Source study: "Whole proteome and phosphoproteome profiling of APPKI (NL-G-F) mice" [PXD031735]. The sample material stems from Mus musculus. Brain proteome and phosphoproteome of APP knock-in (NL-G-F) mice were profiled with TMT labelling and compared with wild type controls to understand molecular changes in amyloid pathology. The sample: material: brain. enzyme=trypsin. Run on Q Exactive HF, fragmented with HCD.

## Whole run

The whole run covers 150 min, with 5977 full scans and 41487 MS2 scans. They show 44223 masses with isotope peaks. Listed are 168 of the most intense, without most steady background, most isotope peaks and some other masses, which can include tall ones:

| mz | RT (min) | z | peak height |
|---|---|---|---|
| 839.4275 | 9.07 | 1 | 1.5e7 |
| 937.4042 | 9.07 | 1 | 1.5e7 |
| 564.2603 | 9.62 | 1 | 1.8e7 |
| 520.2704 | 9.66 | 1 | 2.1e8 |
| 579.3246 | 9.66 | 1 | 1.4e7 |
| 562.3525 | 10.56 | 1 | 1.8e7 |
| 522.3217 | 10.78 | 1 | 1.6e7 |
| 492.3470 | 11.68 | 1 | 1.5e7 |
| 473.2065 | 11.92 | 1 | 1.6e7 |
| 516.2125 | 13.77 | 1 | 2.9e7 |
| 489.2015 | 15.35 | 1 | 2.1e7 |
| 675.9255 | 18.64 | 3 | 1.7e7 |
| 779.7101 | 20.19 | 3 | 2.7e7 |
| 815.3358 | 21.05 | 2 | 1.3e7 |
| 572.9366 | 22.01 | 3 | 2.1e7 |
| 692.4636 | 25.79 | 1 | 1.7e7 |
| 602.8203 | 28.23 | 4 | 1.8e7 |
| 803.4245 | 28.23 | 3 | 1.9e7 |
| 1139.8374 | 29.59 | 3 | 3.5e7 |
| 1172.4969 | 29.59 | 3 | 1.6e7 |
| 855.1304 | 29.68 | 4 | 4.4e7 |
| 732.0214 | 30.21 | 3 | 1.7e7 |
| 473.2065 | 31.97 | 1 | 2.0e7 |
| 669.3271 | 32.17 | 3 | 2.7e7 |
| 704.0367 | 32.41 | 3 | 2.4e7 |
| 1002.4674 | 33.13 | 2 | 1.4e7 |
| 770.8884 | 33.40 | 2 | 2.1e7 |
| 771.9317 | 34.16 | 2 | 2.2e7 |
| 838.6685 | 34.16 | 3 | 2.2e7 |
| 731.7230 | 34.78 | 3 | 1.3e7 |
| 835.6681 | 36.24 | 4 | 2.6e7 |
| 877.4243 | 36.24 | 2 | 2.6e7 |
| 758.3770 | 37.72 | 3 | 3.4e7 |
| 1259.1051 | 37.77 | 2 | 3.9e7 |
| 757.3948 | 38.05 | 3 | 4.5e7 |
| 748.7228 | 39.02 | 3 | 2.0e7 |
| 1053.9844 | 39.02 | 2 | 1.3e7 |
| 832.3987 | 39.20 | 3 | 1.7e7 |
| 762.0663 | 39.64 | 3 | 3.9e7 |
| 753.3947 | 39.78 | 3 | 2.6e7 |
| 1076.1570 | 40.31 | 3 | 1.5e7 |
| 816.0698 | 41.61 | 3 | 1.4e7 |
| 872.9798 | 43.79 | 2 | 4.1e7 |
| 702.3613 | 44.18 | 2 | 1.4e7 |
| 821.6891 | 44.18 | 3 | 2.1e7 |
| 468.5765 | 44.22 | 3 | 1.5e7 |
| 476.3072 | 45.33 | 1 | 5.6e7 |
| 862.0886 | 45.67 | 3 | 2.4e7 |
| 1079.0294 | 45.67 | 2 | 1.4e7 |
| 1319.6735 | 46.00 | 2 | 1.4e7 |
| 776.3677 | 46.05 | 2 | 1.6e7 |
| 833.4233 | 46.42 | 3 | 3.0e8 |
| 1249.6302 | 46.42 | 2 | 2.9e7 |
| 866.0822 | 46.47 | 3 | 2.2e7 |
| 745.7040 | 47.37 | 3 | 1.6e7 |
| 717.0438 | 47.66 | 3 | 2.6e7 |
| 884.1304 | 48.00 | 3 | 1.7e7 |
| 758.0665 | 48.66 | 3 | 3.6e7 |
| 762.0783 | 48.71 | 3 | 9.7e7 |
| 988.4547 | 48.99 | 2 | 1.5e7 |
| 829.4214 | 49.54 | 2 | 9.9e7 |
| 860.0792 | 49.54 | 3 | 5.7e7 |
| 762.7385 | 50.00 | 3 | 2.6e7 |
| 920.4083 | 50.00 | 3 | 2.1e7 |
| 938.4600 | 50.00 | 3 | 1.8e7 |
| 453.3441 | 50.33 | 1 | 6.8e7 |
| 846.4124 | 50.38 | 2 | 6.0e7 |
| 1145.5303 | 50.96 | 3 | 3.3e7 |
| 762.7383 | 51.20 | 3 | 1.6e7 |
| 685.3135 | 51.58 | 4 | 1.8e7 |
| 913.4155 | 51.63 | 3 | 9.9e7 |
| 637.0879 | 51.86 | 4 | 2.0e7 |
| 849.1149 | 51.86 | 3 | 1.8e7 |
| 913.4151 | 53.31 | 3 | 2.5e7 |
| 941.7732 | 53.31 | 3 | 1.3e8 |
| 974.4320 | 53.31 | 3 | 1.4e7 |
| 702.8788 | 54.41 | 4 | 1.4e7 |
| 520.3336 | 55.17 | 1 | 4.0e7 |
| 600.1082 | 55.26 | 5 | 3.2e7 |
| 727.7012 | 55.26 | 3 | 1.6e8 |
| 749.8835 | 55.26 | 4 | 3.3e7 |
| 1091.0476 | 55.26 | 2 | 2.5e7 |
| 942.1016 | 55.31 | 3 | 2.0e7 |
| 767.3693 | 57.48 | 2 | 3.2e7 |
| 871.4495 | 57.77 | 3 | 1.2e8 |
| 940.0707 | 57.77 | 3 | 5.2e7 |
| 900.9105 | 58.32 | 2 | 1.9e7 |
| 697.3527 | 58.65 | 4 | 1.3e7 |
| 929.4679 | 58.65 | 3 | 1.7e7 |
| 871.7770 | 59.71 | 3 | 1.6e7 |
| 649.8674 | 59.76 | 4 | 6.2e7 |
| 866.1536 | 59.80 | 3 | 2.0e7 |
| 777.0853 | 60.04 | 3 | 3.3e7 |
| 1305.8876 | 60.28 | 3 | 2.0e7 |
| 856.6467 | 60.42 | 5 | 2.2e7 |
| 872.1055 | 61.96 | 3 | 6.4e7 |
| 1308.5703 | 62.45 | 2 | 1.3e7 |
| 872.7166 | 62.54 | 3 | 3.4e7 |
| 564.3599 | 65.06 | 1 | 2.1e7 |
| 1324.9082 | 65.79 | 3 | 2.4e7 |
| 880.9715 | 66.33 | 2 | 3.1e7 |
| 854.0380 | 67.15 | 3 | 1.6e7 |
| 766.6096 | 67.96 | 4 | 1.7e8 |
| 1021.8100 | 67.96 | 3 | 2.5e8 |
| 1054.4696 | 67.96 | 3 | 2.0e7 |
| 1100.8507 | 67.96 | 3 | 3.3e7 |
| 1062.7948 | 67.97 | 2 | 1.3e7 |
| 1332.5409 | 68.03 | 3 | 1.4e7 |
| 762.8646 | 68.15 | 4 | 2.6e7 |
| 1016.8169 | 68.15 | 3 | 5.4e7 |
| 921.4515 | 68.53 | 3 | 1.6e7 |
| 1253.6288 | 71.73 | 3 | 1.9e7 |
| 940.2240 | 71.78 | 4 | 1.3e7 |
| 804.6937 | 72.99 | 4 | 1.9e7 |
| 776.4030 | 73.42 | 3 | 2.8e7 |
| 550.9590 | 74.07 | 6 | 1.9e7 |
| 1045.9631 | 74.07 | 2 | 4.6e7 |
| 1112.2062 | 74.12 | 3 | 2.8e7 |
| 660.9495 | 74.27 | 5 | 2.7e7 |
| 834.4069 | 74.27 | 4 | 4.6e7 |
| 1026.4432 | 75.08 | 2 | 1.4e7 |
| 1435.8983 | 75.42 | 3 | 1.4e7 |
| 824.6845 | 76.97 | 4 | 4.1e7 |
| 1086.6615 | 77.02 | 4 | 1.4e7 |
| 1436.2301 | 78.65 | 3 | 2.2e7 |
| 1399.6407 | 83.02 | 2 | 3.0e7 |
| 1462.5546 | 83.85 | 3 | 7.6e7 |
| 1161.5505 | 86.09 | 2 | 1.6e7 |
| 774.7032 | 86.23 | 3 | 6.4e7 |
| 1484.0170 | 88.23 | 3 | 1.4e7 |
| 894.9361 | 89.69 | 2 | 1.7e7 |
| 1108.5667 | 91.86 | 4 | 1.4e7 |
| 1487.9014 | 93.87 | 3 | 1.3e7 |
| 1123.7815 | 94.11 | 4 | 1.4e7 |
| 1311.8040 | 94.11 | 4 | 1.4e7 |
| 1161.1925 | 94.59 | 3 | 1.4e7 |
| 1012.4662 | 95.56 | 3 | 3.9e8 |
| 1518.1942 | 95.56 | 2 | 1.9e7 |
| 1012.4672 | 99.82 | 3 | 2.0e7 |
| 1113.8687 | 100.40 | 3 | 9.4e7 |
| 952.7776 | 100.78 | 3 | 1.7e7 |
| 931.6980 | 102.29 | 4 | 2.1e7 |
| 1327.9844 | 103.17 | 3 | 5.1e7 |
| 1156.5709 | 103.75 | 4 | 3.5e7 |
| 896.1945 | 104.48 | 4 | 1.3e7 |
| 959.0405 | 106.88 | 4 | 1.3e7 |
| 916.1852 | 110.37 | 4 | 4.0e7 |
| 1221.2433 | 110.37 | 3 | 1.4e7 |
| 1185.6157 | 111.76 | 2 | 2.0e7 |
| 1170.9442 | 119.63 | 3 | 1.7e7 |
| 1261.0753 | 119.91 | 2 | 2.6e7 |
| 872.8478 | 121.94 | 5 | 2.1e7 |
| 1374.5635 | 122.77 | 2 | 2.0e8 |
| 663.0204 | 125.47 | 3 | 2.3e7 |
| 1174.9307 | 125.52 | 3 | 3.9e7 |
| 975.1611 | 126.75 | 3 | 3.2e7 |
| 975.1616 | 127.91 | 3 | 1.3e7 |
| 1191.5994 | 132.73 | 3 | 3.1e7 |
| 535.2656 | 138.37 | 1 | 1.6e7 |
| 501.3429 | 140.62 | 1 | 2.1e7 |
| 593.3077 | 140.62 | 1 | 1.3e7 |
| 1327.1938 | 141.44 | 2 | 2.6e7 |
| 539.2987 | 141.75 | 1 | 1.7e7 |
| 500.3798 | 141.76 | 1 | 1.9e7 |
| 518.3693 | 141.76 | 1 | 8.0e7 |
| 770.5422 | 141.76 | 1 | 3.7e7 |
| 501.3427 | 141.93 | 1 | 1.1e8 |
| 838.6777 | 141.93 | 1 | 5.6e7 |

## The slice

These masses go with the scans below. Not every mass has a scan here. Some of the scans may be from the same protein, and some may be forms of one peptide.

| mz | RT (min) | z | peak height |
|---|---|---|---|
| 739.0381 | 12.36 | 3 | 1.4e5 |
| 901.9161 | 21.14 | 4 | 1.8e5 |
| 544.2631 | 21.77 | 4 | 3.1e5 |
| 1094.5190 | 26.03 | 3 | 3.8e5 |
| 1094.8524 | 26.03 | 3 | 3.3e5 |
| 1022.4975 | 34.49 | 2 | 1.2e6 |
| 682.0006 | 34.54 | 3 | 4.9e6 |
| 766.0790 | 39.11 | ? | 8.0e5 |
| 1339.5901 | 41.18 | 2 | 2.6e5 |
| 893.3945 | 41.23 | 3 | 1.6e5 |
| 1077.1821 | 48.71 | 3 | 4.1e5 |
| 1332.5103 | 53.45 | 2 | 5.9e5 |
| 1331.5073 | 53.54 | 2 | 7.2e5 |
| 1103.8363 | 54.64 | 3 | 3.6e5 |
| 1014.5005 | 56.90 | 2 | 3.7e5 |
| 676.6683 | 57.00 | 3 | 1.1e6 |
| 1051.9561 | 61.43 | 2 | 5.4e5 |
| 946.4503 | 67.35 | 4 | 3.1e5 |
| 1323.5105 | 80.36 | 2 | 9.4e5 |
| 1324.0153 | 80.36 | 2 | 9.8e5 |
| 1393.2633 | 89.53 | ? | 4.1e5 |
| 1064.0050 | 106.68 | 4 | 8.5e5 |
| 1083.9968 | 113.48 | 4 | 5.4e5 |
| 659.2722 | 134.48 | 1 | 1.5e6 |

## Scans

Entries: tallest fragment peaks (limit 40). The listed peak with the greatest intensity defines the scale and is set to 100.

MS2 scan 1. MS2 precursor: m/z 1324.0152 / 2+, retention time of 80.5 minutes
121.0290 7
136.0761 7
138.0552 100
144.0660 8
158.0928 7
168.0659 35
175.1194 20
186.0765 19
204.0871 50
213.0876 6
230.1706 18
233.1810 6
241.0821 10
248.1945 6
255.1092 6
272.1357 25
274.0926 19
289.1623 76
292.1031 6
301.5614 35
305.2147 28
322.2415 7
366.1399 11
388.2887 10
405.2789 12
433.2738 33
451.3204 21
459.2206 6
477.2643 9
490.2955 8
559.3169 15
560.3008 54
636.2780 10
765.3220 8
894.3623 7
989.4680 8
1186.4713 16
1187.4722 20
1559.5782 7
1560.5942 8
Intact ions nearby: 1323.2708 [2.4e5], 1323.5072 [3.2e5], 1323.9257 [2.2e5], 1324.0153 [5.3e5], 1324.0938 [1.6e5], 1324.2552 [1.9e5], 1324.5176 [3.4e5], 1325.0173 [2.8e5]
Peaks accounted for:
175.12  y1 +R
289.16  y2 +N
636.28  y5 +MTD
765.32  y6 +E
894.36  y7 +E
1186.47  y9 +YE
1559.58  y12 +EED
433.27  b1 +[+304.2071]-Q
490.30  b2 +G
158.09  y1-NH3
272.14  y2-NH3
559.32  b3-H3PO4
989.47  b6-H3PO4
405.28  a1
136.08  Imm-Y
305.21  intact tag
1187.47  y9 isotope
1560.59  y12 isotope
Peptide matches:
- [+304.2071]-QGS[+79.9663]WEDEEDYEEEMTDNR with an M+1 precursor 0.99
Protein: Voltage-dependent L-type calcium channel subunit beta-1 (Cacnb1, Q8R3Z5)

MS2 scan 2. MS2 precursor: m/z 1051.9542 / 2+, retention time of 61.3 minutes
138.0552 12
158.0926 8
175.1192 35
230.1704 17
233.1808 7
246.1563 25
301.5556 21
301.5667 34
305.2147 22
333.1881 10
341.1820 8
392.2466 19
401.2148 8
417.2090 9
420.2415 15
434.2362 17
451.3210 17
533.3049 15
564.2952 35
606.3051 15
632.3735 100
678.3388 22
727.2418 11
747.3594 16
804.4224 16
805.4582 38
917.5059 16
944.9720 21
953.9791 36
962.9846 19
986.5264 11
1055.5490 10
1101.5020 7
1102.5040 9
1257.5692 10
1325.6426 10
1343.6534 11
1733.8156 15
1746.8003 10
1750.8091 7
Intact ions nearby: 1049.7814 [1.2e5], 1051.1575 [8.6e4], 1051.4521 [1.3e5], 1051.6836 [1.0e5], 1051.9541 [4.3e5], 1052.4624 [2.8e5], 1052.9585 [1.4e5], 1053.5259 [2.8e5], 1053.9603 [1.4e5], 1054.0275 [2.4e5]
Peaks accounted for:
175.12  y1 +R
333.19  y3 +GT
434.24  y4 +T
533.30  y5 +V
632.37  y6 +V
804.42  y8 +GD
917.51  y9 +L
392.25  b1 +[+304.2071]-S
564.30  b3 +GD
678.34  b4 +N
158.09  y1-NH3
417.21  y4-NH3
986.53  y10-H3PO4
747.36  b5-H3PO4
305.21  intact tag
Peptide matches:
- [+304.2071]-SGDNS[+79.9663]SSS[+79.9663]LGDVVTGTR 0.55
- [+304.2071]-SGDNSSS[+79.9663]S[+79.9663]LGDVVTGTR 0.15
- [+304.2071]-SGDNSS[+79.9663]SS[+79.9663]LGDVVTGTR 0.15
- [+304.2071]-SGDNS[+79.9663]SS[+79.9663]SLGDVVTGTR 0.05
Too few site-determining ions to place the modification firmly.
Protein: Voltage-dependent L-type calcium channel subunit beta-1 (Cacnb1, Q8R3Z5)

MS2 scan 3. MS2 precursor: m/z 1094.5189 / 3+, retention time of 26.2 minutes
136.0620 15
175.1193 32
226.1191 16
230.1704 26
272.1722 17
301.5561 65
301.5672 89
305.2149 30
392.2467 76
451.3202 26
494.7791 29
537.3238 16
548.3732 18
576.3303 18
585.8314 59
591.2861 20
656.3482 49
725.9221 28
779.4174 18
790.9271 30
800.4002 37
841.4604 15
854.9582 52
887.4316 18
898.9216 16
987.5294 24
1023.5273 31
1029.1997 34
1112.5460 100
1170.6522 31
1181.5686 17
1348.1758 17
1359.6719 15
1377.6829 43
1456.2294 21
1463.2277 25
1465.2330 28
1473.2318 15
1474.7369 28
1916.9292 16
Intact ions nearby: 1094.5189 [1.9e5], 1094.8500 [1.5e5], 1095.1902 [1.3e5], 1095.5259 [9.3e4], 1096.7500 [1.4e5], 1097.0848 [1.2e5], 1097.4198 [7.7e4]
Peaks accounted for:
175.12  y1 +R
656.35  y5
800.40  y7 +GS
887.43  y8 +S
1112.55  y10 +PQ
392.25  b1 +[+304.2071]-S
576.33  b3 +PS
494.78  b6++ +QQR
1181.57  y11-H3PO4
591.29  y11-H3PO4++
1377.68  y13-H3PO4
1170.65  b8-H3PO4
585.83  b8-H3PO4++
790.93  b12-H3PO4++
854.96  b13-H3PO4++
226.12  int. PQ
305.21  intact tag
Peptide matches:
- [+304.2071]-SPSQQRLS[+79.9663]PQGQQPVS[+79.9663]PQSGSPQQQR 0.90
Protein: Synapsin-3 (Syn3, Q8JZP2)

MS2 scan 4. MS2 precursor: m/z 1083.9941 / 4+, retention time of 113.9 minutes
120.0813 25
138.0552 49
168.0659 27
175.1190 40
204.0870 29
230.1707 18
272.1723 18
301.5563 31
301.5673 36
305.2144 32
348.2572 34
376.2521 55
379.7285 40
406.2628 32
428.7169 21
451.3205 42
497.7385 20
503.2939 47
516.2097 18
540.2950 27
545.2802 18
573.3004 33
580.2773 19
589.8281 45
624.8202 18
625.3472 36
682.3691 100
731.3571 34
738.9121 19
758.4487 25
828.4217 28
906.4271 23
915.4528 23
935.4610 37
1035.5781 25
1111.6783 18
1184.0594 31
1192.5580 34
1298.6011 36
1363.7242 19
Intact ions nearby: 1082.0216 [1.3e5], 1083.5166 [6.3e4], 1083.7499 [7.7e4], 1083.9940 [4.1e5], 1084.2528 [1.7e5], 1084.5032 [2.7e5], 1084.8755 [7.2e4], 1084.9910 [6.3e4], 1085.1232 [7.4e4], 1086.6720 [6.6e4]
Peaks accounted for:
175.12  y1 +R
573.30  y5
828.42  y8 +PAS
915.45  y9 +S
428.72  b4++
758.45  b4-H3PO4
379.73  b4-H3PO4++
540.30  b7-H3PO4++
580.28  b7-H2O++
589.83  b8-H3PO4++
625.35  b9-H3PO4++
1363.72  b10-H3PO4
682.37  b10-H3PO4++
738.91  b11-H3PO4++
120.08  Imm-F
305.21  intact tag
Peptide matches:
- [+304.2071]-RLS[+79.9663]DSSFVANLPN[+0.9840]GYM[+15.9949]PDLQRPESS[+79.9663]SSSPASPATER with an M+1 precursor 0.60
- [+304.2071]-RLS[+79.9663]DSSFVANLPNGYM[+15.9949]PDLQ[+0.9840]RPESS[+79.9663]SSSPASPATER with an M+1 precursor 0.10
- anything else 0.30
Protein: Synapsin-3 (Syn3, Q8JZP2), if the peptide is right

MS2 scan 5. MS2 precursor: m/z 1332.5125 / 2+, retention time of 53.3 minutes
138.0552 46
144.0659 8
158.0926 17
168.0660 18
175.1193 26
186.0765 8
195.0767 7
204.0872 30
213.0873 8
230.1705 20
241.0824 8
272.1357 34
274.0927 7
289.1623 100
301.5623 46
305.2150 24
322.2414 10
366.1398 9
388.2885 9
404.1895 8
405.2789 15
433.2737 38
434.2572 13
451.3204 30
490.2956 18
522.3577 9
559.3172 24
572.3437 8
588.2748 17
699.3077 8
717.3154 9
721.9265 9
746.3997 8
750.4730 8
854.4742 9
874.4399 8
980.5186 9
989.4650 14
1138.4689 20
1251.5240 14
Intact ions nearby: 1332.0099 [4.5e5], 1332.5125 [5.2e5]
Peaks accounted for:
175.12  y1 +R
289.16  y2 +N
404.19  y3 +D
433.27  b1 +[+304.2071]-Q
490.30  b2 +G
158.09  y1-NH3
272.14  y2-NH3
588.27  y5-CH4SO
717.32  y6-CH4SO
1138.47  y9-CH4SO
559.32  b3-H3PO4
874.44  b5-H3PO4
989.47  b6-H3PO4
405.28  a1
305.22  intact tag
Peptide matches:
- [+304.2071]-QGS[+79.9663]WEDEEDYEEEM[+15.9949]TDNR with an M+2 precursor 0.85
- anything else 0.15
Protein: Voltage-dependent L-type calcium channel subunit beta-1 (Cacnb1, Q8R3Z5)

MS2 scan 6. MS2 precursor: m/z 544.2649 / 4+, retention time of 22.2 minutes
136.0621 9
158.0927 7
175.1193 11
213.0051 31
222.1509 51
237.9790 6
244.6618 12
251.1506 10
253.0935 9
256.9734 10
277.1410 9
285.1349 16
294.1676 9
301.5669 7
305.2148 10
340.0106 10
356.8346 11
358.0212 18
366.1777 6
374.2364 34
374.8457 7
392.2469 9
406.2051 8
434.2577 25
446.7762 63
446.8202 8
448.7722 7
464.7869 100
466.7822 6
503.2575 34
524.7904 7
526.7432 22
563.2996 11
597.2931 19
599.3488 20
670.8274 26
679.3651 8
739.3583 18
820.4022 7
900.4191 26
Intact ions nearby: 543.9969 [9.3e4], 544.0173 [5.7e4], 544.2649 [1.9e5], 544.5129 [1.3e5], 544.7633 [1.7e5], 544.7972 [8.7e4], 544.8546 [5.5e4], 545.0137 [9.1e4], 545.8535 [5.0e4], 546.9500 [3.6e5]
Peaks accounted for:
175.12  y1 +R
406.21  y4 +SSG
503.26  y5 +P
900.42  y9
597.29  y11++ +HR
670.83  y12++ +F
739.36  y13++ +H
158.09  y1-NH3
599.35  b3-H3PO4
305.21  intact tag
Peptide matches:
- [+304.2071]-S[+79.9663]PQHFHRPGNEPSSGR 0.90
Protein: Isoform 2 of Actin-binding LIM protein 1 (Ablim1, Q8K4G5-2) (or a close relative)

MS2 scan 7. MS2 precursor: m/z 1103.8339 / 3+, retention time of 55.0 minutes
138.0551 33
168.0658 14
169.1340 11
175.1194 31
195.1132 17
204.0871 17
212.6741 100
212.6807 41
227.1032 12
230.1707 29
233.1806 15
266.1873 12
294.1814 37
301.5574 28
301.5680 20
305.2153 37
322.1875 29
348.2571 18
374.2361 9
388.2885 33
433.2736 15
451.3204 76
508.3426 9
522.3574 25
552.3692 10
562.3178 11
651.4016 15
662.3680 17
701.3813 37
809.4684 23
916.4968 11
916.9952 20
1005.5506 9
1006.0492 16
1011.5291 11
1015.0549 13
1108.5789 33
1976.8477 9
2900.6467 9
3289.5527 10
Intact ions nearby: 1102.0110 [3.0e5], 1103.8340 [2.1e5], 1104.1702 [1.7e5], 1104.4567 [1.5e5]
Peaks accounted for:
451.32  y1 +K[+304.2071]
522.36  y2 +A
651.40  y3 +E
809.47  y5 +GT
1011.53  y7 +SD
1108.58  y8 +P
701.38  y11++ +PPV
433.27  b1 +[+304.2071]-Q
562.32  b2 +E
294.18  int. PPV
305.22  intact tag
Peptide matches:
- [+304.2071]-QENSS[+79.9663]NSS[+79.9663]PAPETNPPVPSDGTEAK[+304.2071] with an M+1 precursor 0.25
- [+304.2071]-QENS[+79.9663]SNSS[+79.9663]PAPETNPPVPSDGTEAK[+304.2071] with an M+1 precursor 0.20
- [+304.2071]-QENSSNS[+79.9663]S[+79.9663]PAPETNPPVPSDGTEAK[+304.2071] with an M+1 precursor 0.15
- [+304.2071]-QENS[+79.9663]SNS[+79.9663]SPAPETNPPVPSDGTEAK[+304.2071] with an M+1 precursor 0.05
- anything else 0.35
Too few site-determining ions to place the modification firmly.
Protein: B-cell CLL/lymphoma 7 protein family member A (Bcl7a, Q9CXE2), if the peptide is right

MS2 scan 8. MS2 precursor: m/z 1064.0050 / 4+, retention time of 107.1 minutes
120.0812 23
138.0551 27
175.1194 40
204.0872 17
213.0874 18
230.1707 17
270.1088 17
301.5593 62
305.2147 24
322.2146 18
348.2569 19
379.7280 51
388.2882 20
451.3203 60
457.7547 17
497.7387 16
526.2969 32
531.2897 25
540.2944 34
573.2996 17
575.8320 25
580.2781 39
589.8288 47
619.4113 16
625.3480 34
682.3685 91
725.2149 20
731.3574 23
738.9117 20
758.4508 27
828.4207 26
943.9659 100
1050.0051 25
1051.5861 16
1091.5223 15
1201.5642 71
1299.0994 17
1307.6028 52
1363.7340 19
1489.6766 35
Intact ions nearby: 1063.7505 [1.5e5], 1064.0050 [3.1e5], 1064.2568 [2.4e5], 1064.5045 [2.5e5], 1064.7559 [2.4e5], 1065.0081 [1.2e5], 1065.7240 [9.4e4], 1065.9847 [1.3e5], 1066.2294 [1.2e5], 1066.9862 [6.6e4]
Peaks accounted for:
175.12  y1 +R
573.30  y5
828.42  y8 +PAS
1489.68  y15
943.97  y18++ +LQR
1050.01  y20++ +PD
322.21  b3-H3PO4++
758.45  b4-H3PO4
379.73  b4-H3PO4++
540.29  b7-H3PO4++
580.28  b7-H2O++
589.83  b8-H3PO4++
625.35  b9-H3PO4++
1363.73  b10-H3PO4
682.37  b10-H3PO4++
738.91  b11-H3PO4++
213.09  int. PN[+0.9840]
270.11  int. PN[+0.9840]G
120.08  Imm-F
305.21  intact tag
Peptide matches:
- [+304.2071]-RLS[+79.9663]DSSFVANLPN[+0.9840]GYM[+15.9949]PDLQRPESSSSSPASPATER with an M+1 precursor 0.75
- [+304.2071]-RLS[+79.9663]DSSFVANLPNGYM[+15.9949]PDLQRPESSSSSPASPATER with an M+2 precursor 0.15
The 1 Da shift has two readings: isotope or deamidation.
Protein: Synapsin-3 (Syn3, Q8JZP2)

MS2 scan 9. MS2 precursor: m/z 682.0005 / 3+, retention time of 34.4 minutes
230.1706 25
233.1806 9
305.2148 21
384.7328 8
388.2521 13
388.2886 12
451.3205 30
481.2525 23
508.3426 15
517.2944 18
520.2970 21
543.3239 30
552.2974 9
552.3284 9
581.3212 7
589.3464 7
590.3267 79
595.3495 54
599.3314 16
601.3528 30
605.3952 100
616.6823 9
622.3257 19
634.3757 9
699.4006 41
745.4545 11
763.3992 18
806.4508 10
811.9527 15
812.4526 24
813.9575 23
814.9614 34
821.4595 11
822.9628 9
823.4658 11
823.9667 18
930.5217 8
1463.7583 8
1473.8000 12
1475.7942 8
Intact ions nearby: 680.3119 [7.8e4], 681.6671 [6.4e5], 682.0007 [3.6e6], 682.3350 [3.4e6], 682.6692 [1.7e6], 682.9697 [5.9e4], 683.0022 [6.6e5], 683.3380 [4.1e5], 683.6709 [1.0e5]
Peaks accounted for:
451.32  y1 +K[+304.2071]
508.34  y2 +G
605.40  y3 +P
745.45  y5-H3PO4
543.32  y8-H3PO4++
517.29  b2-CH4SO
763.40  b4-H3PO4
552.30  b7-H3PO4++
305.21  intact tag
Peptide matches:
- [+304.2071]-M[+15.9949]ELS[+79.9663]PSRAS[+79.9663]PGK[+304.2071] 0.85
- anything else 0.15
Protein: Palmdelphin (Palmd, Q9JHU2)

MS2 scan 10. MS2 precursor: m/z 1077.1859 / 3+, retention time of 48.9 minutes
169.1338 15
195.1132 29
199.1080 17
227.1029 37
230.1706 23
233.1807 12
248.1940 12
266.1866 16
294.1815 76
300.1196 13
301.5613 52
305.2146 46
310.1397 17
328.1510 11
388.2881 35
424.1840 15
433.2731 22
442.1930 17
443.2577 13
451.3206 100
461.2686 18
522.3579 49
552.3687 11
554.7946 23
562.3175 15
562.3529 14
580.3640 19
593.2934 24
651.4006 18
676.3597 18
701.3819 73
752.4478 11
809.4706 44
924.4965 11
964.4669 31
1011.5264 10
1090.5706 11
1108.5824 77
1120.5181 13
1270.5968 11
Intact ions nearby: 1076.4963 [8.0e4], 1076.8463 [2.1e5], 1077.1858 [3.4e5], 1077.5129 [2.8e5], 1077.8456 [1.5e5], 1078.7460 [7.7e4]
Peaks accounted for:
451.32  y1 +K[+304.2071]
522.36  y2 +A
651.40  y3 +E
752.45  y4 +T
809.47  y5 +G
924.50  y6 +D
1011.53  y7 +S
1108.58  y8 +P
554.79  y8++
701.38  y11++ +PPV
433.27  b1 +[+304.2071]-Q
562.32  b2 +E
676.36  b3 +N
964.47  b6 +SSN
1090.57  y8-H2O
1120.52  b8-H3PO4
195.11  int. PP
199.11  int. PE-CO
227.10  int. PE
294.18  int. PPV
300.12  int. PSD
310.14  int. PET-H2O
328.15  int. PET
442.19  int. PETN
593.29  int. PPVPSD
305.21  intact tag
Peptide matches:
- [+304.2071]-QENSSNSS[+79.9663]PAPETNPPVPSDGTEAK[+304.2071] with an M+1 precursor 0.65
- [+304.2071]-QENSSNS[+79.9663]SPAPETNPPVPSDGTEAK[+304.2071] with an M+1 precursor 0.30
Too few site-determining ions to place the modification firmly.
Protein: B-cell CLL/lymphoma 7 protein family member A (Bcl7a, Q9CXE2)

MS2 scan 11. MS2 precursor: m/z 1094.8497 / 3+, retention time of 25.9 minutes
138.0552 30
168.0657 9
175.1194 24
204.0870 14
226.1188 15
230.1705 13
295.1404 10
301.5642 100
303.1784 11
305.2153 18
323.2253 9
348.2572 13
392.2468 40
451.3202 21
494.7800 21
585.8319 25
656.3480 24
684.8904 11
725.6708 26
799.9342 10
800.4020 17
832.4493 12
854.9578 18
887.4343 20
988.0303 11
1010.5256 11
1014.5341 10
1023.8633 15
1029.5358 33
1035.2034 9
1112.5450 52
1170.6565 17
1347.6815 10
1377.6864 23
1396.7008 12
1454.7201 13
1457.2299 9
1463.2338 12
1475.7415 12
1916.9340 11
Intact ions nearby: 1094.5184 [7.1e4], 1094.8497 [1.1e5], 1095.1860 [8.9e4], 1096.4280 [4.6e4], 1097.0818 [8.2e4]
Peaks accounted for:
175.12  y1 +R
303.18  y2 +Q
656.35  y5 +PQQ
800.40  y7 +GS
887.43  y8 +S
1112.55  y10 +PQ
392.25  b1 +[+304.2071]-S
832.45  b5
494.78  b6++ +R
1377.69  y13-H3PO4
1170.66  b8-H3PO4
585.83  b8-H3PO4++
1347.68  b9-H2O
1475.74  b10-H2O
854.96  b13-H3PO4++
226.12  int. PQ
305.22  intact tag
Peptide matches:
- [+304.2071]-SPSQQRLS[+79.9663]PQGQQPVS[+79.9663]PQSGSPQQQR with an M+1 precursor 0.75
- [+304.2071]-SPSQQRLS[+79.9663]PQ[+0.9840]GQQPVS[+79.9663]PQSGSPQQQR 0.05
- [+304.2071]-SPSQQRLS[+79.9663]PQGQ[+0.9840]QPVS[+79.9663]PQSGSPQQQR 0.05
- anything else 0.15
The 1 Da shift has two readings: isotope or deamidation.
Protein: Synapsin-3 (Syn3, Q8JZP2)

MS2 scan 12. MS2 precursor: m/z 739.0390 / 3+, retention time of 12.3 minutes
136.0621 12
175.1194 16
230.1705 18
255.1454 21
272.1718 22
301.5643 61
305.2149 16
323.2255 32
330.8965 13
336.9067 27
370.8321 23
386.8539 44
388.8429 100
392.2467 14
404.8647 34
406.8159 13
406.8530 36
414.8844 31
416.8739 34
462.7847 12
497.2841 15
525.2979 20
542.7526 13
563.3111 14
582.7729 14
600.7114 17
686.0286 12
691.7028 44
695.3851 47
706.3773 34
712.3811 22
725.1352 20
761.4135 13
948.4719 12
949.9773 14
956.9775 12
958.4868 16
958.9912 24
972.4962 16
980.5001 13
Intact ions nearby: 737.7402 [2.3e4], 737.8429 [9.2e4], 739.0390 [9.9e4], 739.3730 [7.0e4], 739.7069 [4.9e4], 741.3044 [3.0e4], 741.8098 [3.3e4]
Peaks accounted for:
175.12  y1 +R
272.17  y2 +P
497.28  y4 +PQ
695.39  y6 +PT
525.30  y9++ +PTR
392.25  b1 +[+304.2071]-S
563.31  b3 +NG
761.41  b5 +PT
255.15  y2-NH3
706.38  p-H3PO4+++
305.21  intact tag
Peptide matches:
- [+304.2071]-SNGPTHTS[+79.9663]PTRPTPQPR 0.60
- [+304.2071]-SNGPTHT[+79.9663]SPTRPTPQPR 0.35
Too few site-determining ions to place the modification firmly.
Protein: Palmdelphin (Palmd, Q9JHU2)

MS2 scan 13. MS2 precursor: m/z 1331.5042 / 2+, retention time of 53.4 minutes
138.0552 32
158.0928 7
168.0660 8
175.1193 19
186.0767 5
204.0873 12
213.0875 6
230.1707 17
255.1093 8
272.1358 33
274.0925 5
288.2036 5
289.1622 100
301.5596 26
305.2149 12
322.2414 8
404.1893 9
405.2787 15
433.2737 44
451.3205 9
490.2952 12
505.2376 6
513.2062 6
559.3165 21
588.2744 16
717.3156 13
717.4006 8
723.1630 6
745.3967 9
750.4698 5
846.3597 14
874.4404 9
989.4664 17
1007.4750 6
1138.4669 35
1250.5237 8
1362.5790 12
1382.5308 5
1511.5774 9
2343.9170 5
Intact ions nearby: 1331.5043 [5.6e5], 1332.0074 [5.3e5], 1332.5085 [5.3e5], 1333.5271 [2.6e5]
Peaks accounted for:
175.12  y1 +R
289.16  y2 +N
404.19  y3 +D
505.24  y4 +T
433.27  b1 +[+304.2071]-Q
490.30  b2 +G
158.09  y1-NH3
272.14  y2-NH3
588.27  y5-CH4SO
717.32  y6-CH4SO
846.36  y7-CH4SO
1138.47  y9-CH4SO
1382.53  y11-CH4SO
1511.58  y12-CH4SO
559.32  b3-H3PO4
745.40  b4-H3PO4
874.44  b5-H3PO4
989.47  b6-H3PO4
1362.58  b9-H3PO4
405.28  a1
305.21  intact tag
Peptide matches:
- [+304.2071]-QGS[+79.9663]WEDEEDYEEEM[+15.9949]TDNR 0.90
Protein: Voltage-dependent L-type calcium channel subunit beta-1 (Cacnb1, Q8R3Z5)

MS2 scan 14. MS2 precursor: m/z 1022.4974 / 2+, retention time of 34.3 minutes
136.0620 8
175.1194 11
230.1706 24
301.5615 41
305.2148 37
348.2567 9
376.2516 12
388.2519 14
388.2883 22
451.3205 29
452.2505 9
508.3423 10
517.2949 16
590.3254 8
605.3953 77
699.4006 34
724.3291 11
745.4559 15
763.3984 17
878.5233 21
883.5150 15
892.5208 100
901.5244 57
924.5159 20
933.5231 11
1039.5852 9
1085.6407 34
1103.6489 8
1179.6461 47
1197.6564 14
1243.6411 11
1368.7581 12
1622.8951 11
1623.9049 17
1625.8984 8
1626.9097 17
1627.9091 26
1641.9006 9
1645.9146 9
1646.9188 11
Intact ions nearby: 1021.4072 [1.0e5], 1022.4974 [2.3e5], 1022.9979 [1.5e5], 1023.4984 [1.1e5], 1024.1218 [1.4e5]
Same neutral mass as scan 9, at another charge and at about the same time. Shared peaks include scan 9's y1, y2 and y3.
Peaks accounted for:
451.32  y1 +K[+304.2071]
508.34  y2 +G
605.40  y3 +P
452.25  b1 +[+304.2071]-M[+15.9949]
745.46  y5-H3PO4
1085.64  y8-H3PO4
517.29  b2-CH4SO
763.40  b4-H3PO4
305.21  intact tag
Peptide matches:
- [+304.2071]-M[+15.9949]ELS[+79.9663]PSRAS[+79.9663]PGK[+304.2071] 0.80
- [+304.2071]-M[+15.9949]ELS[+79.9663]PS[+79.9663]RASPGK[+304.2071] 0.15
Too few site-determining ions to place the modification firmly.
Protein: Palmdelphin (Palmd, Q9JHU2)

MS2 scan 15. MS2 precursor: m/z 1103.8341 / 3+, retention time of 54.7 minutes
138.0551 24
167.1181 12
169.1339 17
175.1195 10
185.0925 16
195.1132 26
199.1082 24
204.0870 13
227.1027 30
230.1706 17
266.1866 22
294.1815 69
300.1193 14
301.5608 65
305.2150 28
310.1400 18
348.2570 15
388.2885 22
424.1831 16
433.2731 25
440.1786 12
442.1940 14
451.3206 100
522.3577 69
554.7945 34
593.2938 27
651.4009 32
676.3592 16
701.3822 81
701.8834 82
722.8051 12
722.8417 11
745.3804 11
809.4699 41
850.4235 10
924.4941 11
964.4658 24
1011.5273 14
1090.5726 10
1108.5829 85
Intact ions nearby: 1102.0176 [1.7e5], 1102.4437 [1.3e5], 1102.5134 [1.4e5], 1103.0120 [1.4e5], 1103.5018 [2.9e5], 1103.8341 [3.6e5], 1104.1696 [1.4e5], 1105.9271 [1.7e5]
Peaks accounted for:
451.32  y1 +K[+304.2071]
522.36  y2 +A
651.40  y3 +E
809.47  y5 +GT
924.49  y6 +D
1011.53  y7 +S
1108.58  y8 +P
554.79  y8++
701.38  y11++ +PPV
433.27  b1 +[+304.2071]-Q
676.36  b3 +EN
850.42  b5 +SS
964.47  b6 +N
1090.57  y8-H2O
745.38  b4-H2O
167.12  int. PP-CO
185.09  int. PS
195.11  int. PP
199.11  int. PE-CO
227.10  int. PE
294.18  int. PPV
300.12  int. PSD
442.19  int. PETN
593.29  int. PPVPSD
305.22  intact tag
701.88  y11++ isotope
Peptide matches:
- [+304.2071]-QENSSNS[+79.9663]S[+79.9663]PAPETNPPVPSDGTEAK[+304.2071] with an M+1 precursor 0.65
- [+304.2071]-QENSSNS[+79.9663]S[+79.9663]PAPETN[+0.9840]PPVPSDGTEAK[+304.2071] 0.15
- [+304.2071]-QENSSNSS[+79.9663]PAPET[+79.9663]NPPVPSDGTEAK[+304.2071] with an M+1 precursor 0.15
Protein: B-cell CLL/lymphoma 7 protein family member A (Bcl7a, Q9CXE2)

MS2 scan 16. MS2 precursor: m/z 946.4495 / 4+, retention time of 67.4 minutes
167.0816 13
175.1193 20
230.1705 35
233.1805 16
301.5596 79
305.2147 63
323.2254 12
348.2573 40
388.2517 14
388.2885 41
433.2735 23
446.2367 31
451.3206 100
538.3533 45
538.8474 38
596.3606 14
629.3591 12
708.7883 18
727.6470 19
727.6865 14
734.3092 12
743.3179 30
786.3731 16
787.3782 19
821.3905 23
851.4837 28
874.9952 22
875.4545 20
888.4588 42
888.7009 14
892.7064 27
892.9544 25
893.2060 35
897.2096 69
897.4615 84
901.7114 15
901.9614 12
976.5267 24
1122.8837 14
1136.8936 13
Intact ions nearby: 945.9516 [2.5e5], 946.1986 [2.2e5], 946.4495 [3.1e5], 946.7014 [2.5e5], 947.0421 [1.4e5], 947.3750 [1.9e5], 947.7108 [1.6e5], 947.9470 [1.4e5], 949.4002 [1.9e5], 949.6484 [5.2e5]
Peaks accounted for:
451.32  y1 +K[+304.2071]
538.85  y6++
596.36  y7++ +D
875.00  y12++
433.27  b1 +[+304.2071]-Q
305.21  intact tag
Peptide matches:
- [+304.2071]-QGS[+79.9663]AESY[+79.9663]TSRPSDSDVSLEEDREALRK[+304.2071] with an M+2 precursor 0.10
- [+304.2071]-QGS[+79.9663]AESYTSRPS[+79.9663]DSDVSLEEDREALRK[+304.2071] with an M+2 precursor 0.10
- [+304.2071]-QGS[+79.9663]AES[+79.9663]YTSRPSDSDVSLEEDREALRK[+304.2071] with an M+2 precursor 0.10
- [+304.2071]-QGS[+79.9663]AESYTS[+79.9663]RPSDSDVSLEEDREALRK[+304.2071] with an M+2 precursor 0.05
- anything else 0.65
Too few site-determining ions to place the modification firmly.
Protein: Voltage-dependent L-type calcium channel subunit beta-1 (Cacnb1, Q8R3Z5), if the peptide is right

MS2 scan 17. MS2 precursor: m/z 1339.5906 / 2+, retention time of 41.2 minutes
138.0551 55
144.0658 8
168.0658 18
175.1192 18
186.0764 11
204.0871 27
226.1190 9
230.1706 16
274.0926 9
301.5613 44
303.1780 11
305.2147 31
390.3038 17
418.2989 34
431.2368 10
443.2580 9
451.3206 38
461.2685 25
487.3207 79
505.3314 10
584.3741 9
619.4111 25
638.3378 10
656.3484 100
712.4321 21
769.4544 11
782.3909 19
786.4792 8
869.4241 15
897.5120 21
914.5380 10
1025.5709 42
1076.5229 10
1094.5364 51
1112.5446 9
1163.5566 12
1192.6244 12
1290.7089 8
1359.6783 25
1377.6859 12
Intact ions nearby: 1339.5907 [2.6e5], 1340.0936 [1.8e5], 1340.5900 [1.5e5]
Peaks accounted for:
175.12  y1 +R
303.18  y2 +Q
431.24  y3 +Q
656.35  y5 +PQ
418.30  b1 +[+304.2071]-L
782.39  y7-H3PO4
869.42  y8-H3PO4
1094.54  y10-H3PO4
487.32  b2-H3PO4
584.37  b3-H3PO4
712.43  b4-H3PO4
769.45  b5-H3PO4
897.51  b6-H3PO4
1025.57  b7-H3PO4
390.30  a1
226.12  int. PQ
305.21  intact tag
Peptide matches:
- [+304.2071]-LS[+79.9663]PQGQQPVS[+79.9663]PQSGS[+79.9663]PQQQR 0.98
Protein: Synapsin-3 (Syn3, Q8JZP2)

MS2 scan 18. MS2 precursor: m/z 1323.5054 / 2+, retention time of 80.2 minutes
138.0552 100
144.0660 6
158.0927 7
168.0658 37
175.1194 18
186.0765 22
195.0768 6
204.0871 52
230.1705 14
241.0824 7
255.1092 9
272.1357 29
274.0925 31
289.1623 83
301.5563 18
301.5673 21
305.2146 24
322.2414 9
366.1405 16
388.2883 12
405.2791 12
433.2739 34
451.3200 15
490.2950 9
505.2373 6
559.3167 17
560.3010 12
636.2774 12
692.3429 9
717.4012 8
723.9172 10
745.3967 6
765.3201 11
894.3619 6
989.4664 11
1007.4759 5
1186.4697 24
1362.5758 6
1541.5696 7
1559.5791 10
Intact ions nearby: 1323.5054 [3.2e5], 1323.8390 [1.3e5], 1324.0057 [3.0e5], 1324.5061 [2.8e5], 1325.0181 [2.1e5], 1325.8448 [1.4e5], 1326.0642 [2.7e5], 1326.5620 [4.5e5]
Relative to scan 13, this peptide measures about 16.00 Da lighter. Recurring here: scan 13's b1, b2, y1, y2 and y4.
Peaks accounted for:
175.12  y1 +R
289.16  y2 +N
505.24  y4 +TD
636.28  y5 +M
765.32  y6 +E
894.36  y7 +E
1186.47  y9 +YE
1559.58  y12 +EED
433.27  b1 +[+304.2071]-Q
490.30  b2 +G
158.09  y1-NH3
272.14  y2-NH3
1541.57  y12-H2O
559.32  b3-H3PO4
745.40  b4-H3PO4
989.47  b6-H3PO4
1362.58  b9-H3PO4
405.28  a1
305.21  intact tag
Peptide matches:
- [+304.2071]-QGS[+79.9663]WEDEEDYEEEMTDNR 0.90
Protein: Voltage-dependent L-type calcium channel subunit beta-1 (Cacnb1, Q8R3Z5)

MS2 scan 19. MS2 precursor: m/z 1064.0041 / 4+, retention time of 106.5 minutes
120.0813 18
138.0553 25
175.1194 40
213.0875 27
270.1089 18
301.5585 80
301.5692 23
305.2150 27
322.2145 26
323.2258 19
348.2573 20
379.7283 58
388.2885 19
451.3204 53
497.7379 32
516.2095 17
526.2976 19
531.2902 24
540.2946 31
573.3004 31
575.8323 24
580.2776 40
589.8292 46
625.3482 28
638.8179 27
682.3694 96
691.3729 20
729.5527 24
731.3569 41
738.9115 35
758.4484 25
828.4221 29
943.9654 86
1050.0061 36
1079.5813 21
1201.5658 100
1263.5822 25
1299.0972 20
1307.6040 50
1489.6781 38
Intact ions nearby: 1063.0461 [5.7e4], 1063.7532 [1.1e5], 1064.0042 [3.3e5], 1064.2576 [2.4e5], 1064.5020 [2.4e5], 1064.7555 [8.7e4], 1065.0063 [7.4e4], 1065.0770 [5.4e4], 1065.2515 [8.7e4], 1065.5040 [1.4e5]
Peaks accounted for:
175.12  y1 +R
573.30  y5
828.42  y8 +PAS
1263.58  y13
1489.68  y15 +PE
943.97  y18++ +LQR
1050.01  y20++ +PD
638.82  b8++
322.21  b3-H3PO4++
758.45  b4-H3PO4
379.73  b4-H3PO4++
1079.58  b7-H3PO4
540.29  b7-H3PO4++
580.28  b7-H2O++
589.83  b8-H3PO4++
625.35  b9-H3PO4++
682.37  b10-H3PO4++
738.91  b11-H3PO4++
213.09  int. PD
120.08  Imm-F
305.22  intact tag
Peptide matches:
- [+304.2071]-RLS[+79.9663]DSSFVANLPNGYM[+15.9949]PDLQRPESSSSSPASPATER with an M+2 precursor 0.90
Protein: Synapsin-3 (Syn3, Q8JZP2)

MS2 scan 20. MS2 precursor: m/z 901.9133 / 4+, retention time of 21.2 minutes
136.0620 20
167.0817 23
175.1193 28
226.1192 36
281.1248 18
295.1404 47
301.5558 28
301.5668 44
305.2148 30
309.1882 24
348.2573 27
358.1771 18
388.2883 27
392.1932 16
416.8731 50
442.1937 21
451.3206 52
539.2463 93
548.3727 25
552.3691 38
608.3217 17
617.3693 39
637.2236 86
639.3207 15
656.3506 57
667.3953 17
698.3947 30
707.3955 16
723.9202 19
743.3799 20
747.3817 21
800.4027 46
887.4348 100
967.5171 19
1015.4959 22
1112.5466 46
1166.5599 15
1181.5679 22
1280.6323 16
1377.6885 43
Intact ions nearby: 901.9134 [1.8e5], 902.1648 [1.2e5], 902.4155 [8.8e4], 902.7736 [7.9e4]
Peaks accounted for:
175.12  y1 +R
656.35  y5
743.38  y6 +S
800.40  y7 +G
887.43  y8 +S
1015.50  y9 +Q
1112.55  y10 +P
358.18  b3++ +[+304.2071]-SRS[+79.9663]
639.32  y5-NH3
392.19  y7-NH3++
1181.57  y11-H3PO4
1280.63  y12-H3PO4
1377.69  y13-H3PO4
617.37  b3-H3PO4
309.19  b3-H3PO4++
747.38  b10-H3PO4++
226.12  int. PQ
305.21  intact tag
Peptide matches:
- [+304.2071]-SRS[+79.9663]PSQQRLS[+79.9663]PQGQQPVS[+79.9663]PQSGSPQQQR 0.40
- [+304.2071]-S[+79.9663]RSPSQQRLS[+79.9663]PQGQQPVS[+79.9663]PQSGSPQQQR 0.25
- [+304.2071]-SRS[+79.9663]PS[+79.9663]QQRLSPQGQQPVS[+79.9663]PQSGSPQQQR 0.10
- [+304.2071]-S[+79.9663]RSPS[+79.9663]QQRLSPQGQQPVS[+79.9663]PQSGSPQQQR 0.05
Too few site-determining ions to place the modification firmly.
Protein: Synapsin-3 (Syn3, Q8JZP2)

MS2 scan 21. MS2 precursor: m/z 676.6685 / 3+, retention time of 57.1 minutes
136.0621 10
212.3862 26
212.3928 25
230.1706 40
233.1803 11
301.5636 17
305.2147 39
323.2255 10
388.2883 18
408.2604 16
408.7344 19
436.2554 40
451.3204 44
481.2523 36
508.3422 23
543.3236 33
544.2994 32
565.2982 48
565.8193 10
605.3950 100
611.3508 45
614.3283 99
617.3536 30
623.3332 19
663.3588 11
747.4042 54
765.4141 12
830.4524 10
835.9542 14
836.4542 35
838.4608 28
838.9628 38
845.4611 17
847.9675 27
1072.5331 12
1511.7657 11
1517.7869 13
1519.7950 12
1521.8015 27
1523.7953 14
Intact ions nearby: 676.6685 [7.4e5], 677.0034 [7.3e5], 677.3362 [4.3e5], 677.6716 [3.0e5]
Compared with scan 9, the neutral mass is about 16.00 Da lighter. Recurring here: scan 9's y1, y2 and y3.
Peaks accounted for:
451.32  y1 +K[+304.2071]
508.34  y2 +G
605.40  y3 +P
436.26  b1 +[+304.2071]-M
565.30  b2 +E
543.32  y8-H3PO4++
747.40  b4-H3PO4
544.30  b7-H3PO4++
408.26  a1
305.21  intact tag
Peptide matches:
- [+304.2071]-MELS[+79.9663]PSRAS[+79.9663]PGK[+304.2071] 0.90
- [+304.2071]-MELSPS[+79.9663]RAS[+79.9663]PGK[+304.2071] 0.05
Too few site-determining ions to place the modification firmly.
Protein: Palmdelphin (Palmd, Q9JHU2)

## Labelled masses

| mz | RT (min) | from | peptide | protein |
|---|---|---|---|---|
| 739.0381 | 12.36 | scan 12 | [+304.2071]-SNGPTHTS[+79.9663]PTRPTPQPR (site uncertain) | Palmd |
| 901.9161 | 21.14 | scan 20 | [+304.2071]-SRS[+79.9663]PSQQRLS[+79.9663]PQGQQPVS[+79.9663]PQSGSPQQQR (site uncertain) | Syn3 |
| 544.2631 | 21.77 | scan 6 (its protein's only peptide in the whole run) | [+304.2071]-S[+79.9663]PQHFHRPGNEPSSGR | Ablim1 (or a close relative) (rests on one peptide) |
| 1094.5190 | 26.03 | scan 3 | [+304.2071]-SPSQQRLS[+79.9663]PQGQQPVS[+79.9663]PQSGSPQQQR | Syn3 |
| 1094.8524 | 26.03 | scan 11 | [+304.2071]-SPSQQRLS[+79.9663]PQGQQPVS[+79.9663]PQSGSPQQQR with an M+1 precursor (uncertain) | Syn3 |
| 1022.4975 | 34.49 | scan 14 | [+304.2071]-M[+15.9949]ELS[+79.9663]PSRAS[+79.9663]PGK[+304.2071] (site uncertain) | Palmd |
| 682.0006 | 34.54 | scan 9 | [+304.2071]-M[+15.9949]ELS[+79.9663]PSRAS[+79.9663]PGK[+304.2071] | Palmd |
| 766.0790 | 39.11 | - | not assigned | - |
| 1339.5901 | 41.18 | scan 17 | [+304.2071]-LS[+79.9663]PQGQQPVS[+79.9663]PQSGS[+79.9663]PQQQR | Syn3 |
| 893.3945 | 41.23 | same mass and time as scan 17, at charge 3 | [+304.2071]-LS[+79.9663]PQGQQPVS[+79.9663]PQSGS[+79.9663]PQQQR | Syn3 |
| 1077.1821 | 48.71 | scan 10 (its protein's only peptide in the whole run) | [+304.2071]-QENSSNSS[+79.9663]PAPETNPPVPSDGTEAK[+304.2071] with an M+1 precursor (site uncertain) | Bcl7a (rests on one peptide) |
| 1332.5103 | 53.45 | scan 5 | [+304.2071]-QGS[+79.9663]WEDEEDYEEEM[+15.9949]TDNR with an M+2 precursor | Cacnb1 |
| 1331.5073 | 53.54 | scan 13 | [+304.2071]-QGS[+79.9663]WEDEEDYEEEM[+15.9949]TDNR | Cacnb1 |
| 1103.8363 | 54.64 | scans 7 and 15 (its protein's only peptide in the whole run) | [+304.2071]-QENSSNS[+79.9663]S[+79.9663]PAPETNPPVPSDGTEAK[+304.2071] with an M+1 precursor (modification uncertain) | Bcl7a (rests on one peptide) |
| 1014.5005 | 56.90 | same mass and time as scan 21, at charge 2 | [+304.2071]-MELS[+79.9663]PSRAS[+79.9663]PGK[+304.2071] (site uncertain) | Palmd |
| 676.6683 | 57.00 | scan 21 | [+304.2071]-MELS[+79.9663]PSRAS[+79.9663]PGK[+304.2071] (site uncertain) | Palmd |
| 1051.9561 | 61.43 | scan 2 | [+304.2071]-SGDNS[+79.9663]SSS[+79.9663]LGDVVTGTR (site uncertain) | Cacnb1 |
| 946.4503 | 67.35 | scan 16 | [+304.2071]-QGS[+79.9663]AESY[+79.9663]TSRPSDSDVSLEEDREALRK[+304.2071] with an M+2 precursor (only a guess) | Cacnb1, if the peptide is right |
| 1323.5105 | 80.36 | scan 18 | [+304.2071]-QGS[+79.9663]WEDEEDYEEEMTDNR | Cacnb1 |
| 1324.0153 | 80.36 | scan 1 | [+304.2071]-QGS[+79.9663]WEDEEDYEEEMTDNR with an M+1 precursor | Cacnb1 |
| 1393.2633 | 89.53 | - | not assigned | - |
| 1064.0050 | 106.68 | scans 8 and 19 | [+304.2071]-RLS[+79.9663]DSSFVANLPNGYM[+15.9949]PDLQRPESSSSSPASPATER with an M+2 precursor | Syn3 |
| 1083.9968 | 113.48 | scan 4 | [+304.2071]-RLS[+79.9663]DSSFVANLPN[+0.9840]GYM[+15.9949]PDLQRPESS[+79.9663]SSSPASPATER with an M+1 precursor (uncertain) | Syn3, if the peptide is right |
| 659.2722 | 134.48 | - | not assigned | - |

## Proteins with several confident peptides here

- Scans 1, 2, 5, 13 and 18: 2 peptides of Voltage-dependent L-type calcium channel subunit beta-1 (Cacnb1, Q8R3Z5). These scans cover residues 186-202 and 545-562 of its 597 residues. Scan 16 may belong here too.
- Scans 3, 8, 11, 17, 19 and 20: 4 peptides of Synapsin-3 (Syn3, Q8JZP2). These scans cover residues 7-42 and 452-479 of its 579 residues. Scan 4 may belong here too.
- Scans 9, 12, 14 and 21: 2 peptides of Palmdelphin (Palmd, Q9JHU2). These scans cover residues 314-330 and 367-378 of its 551 residues.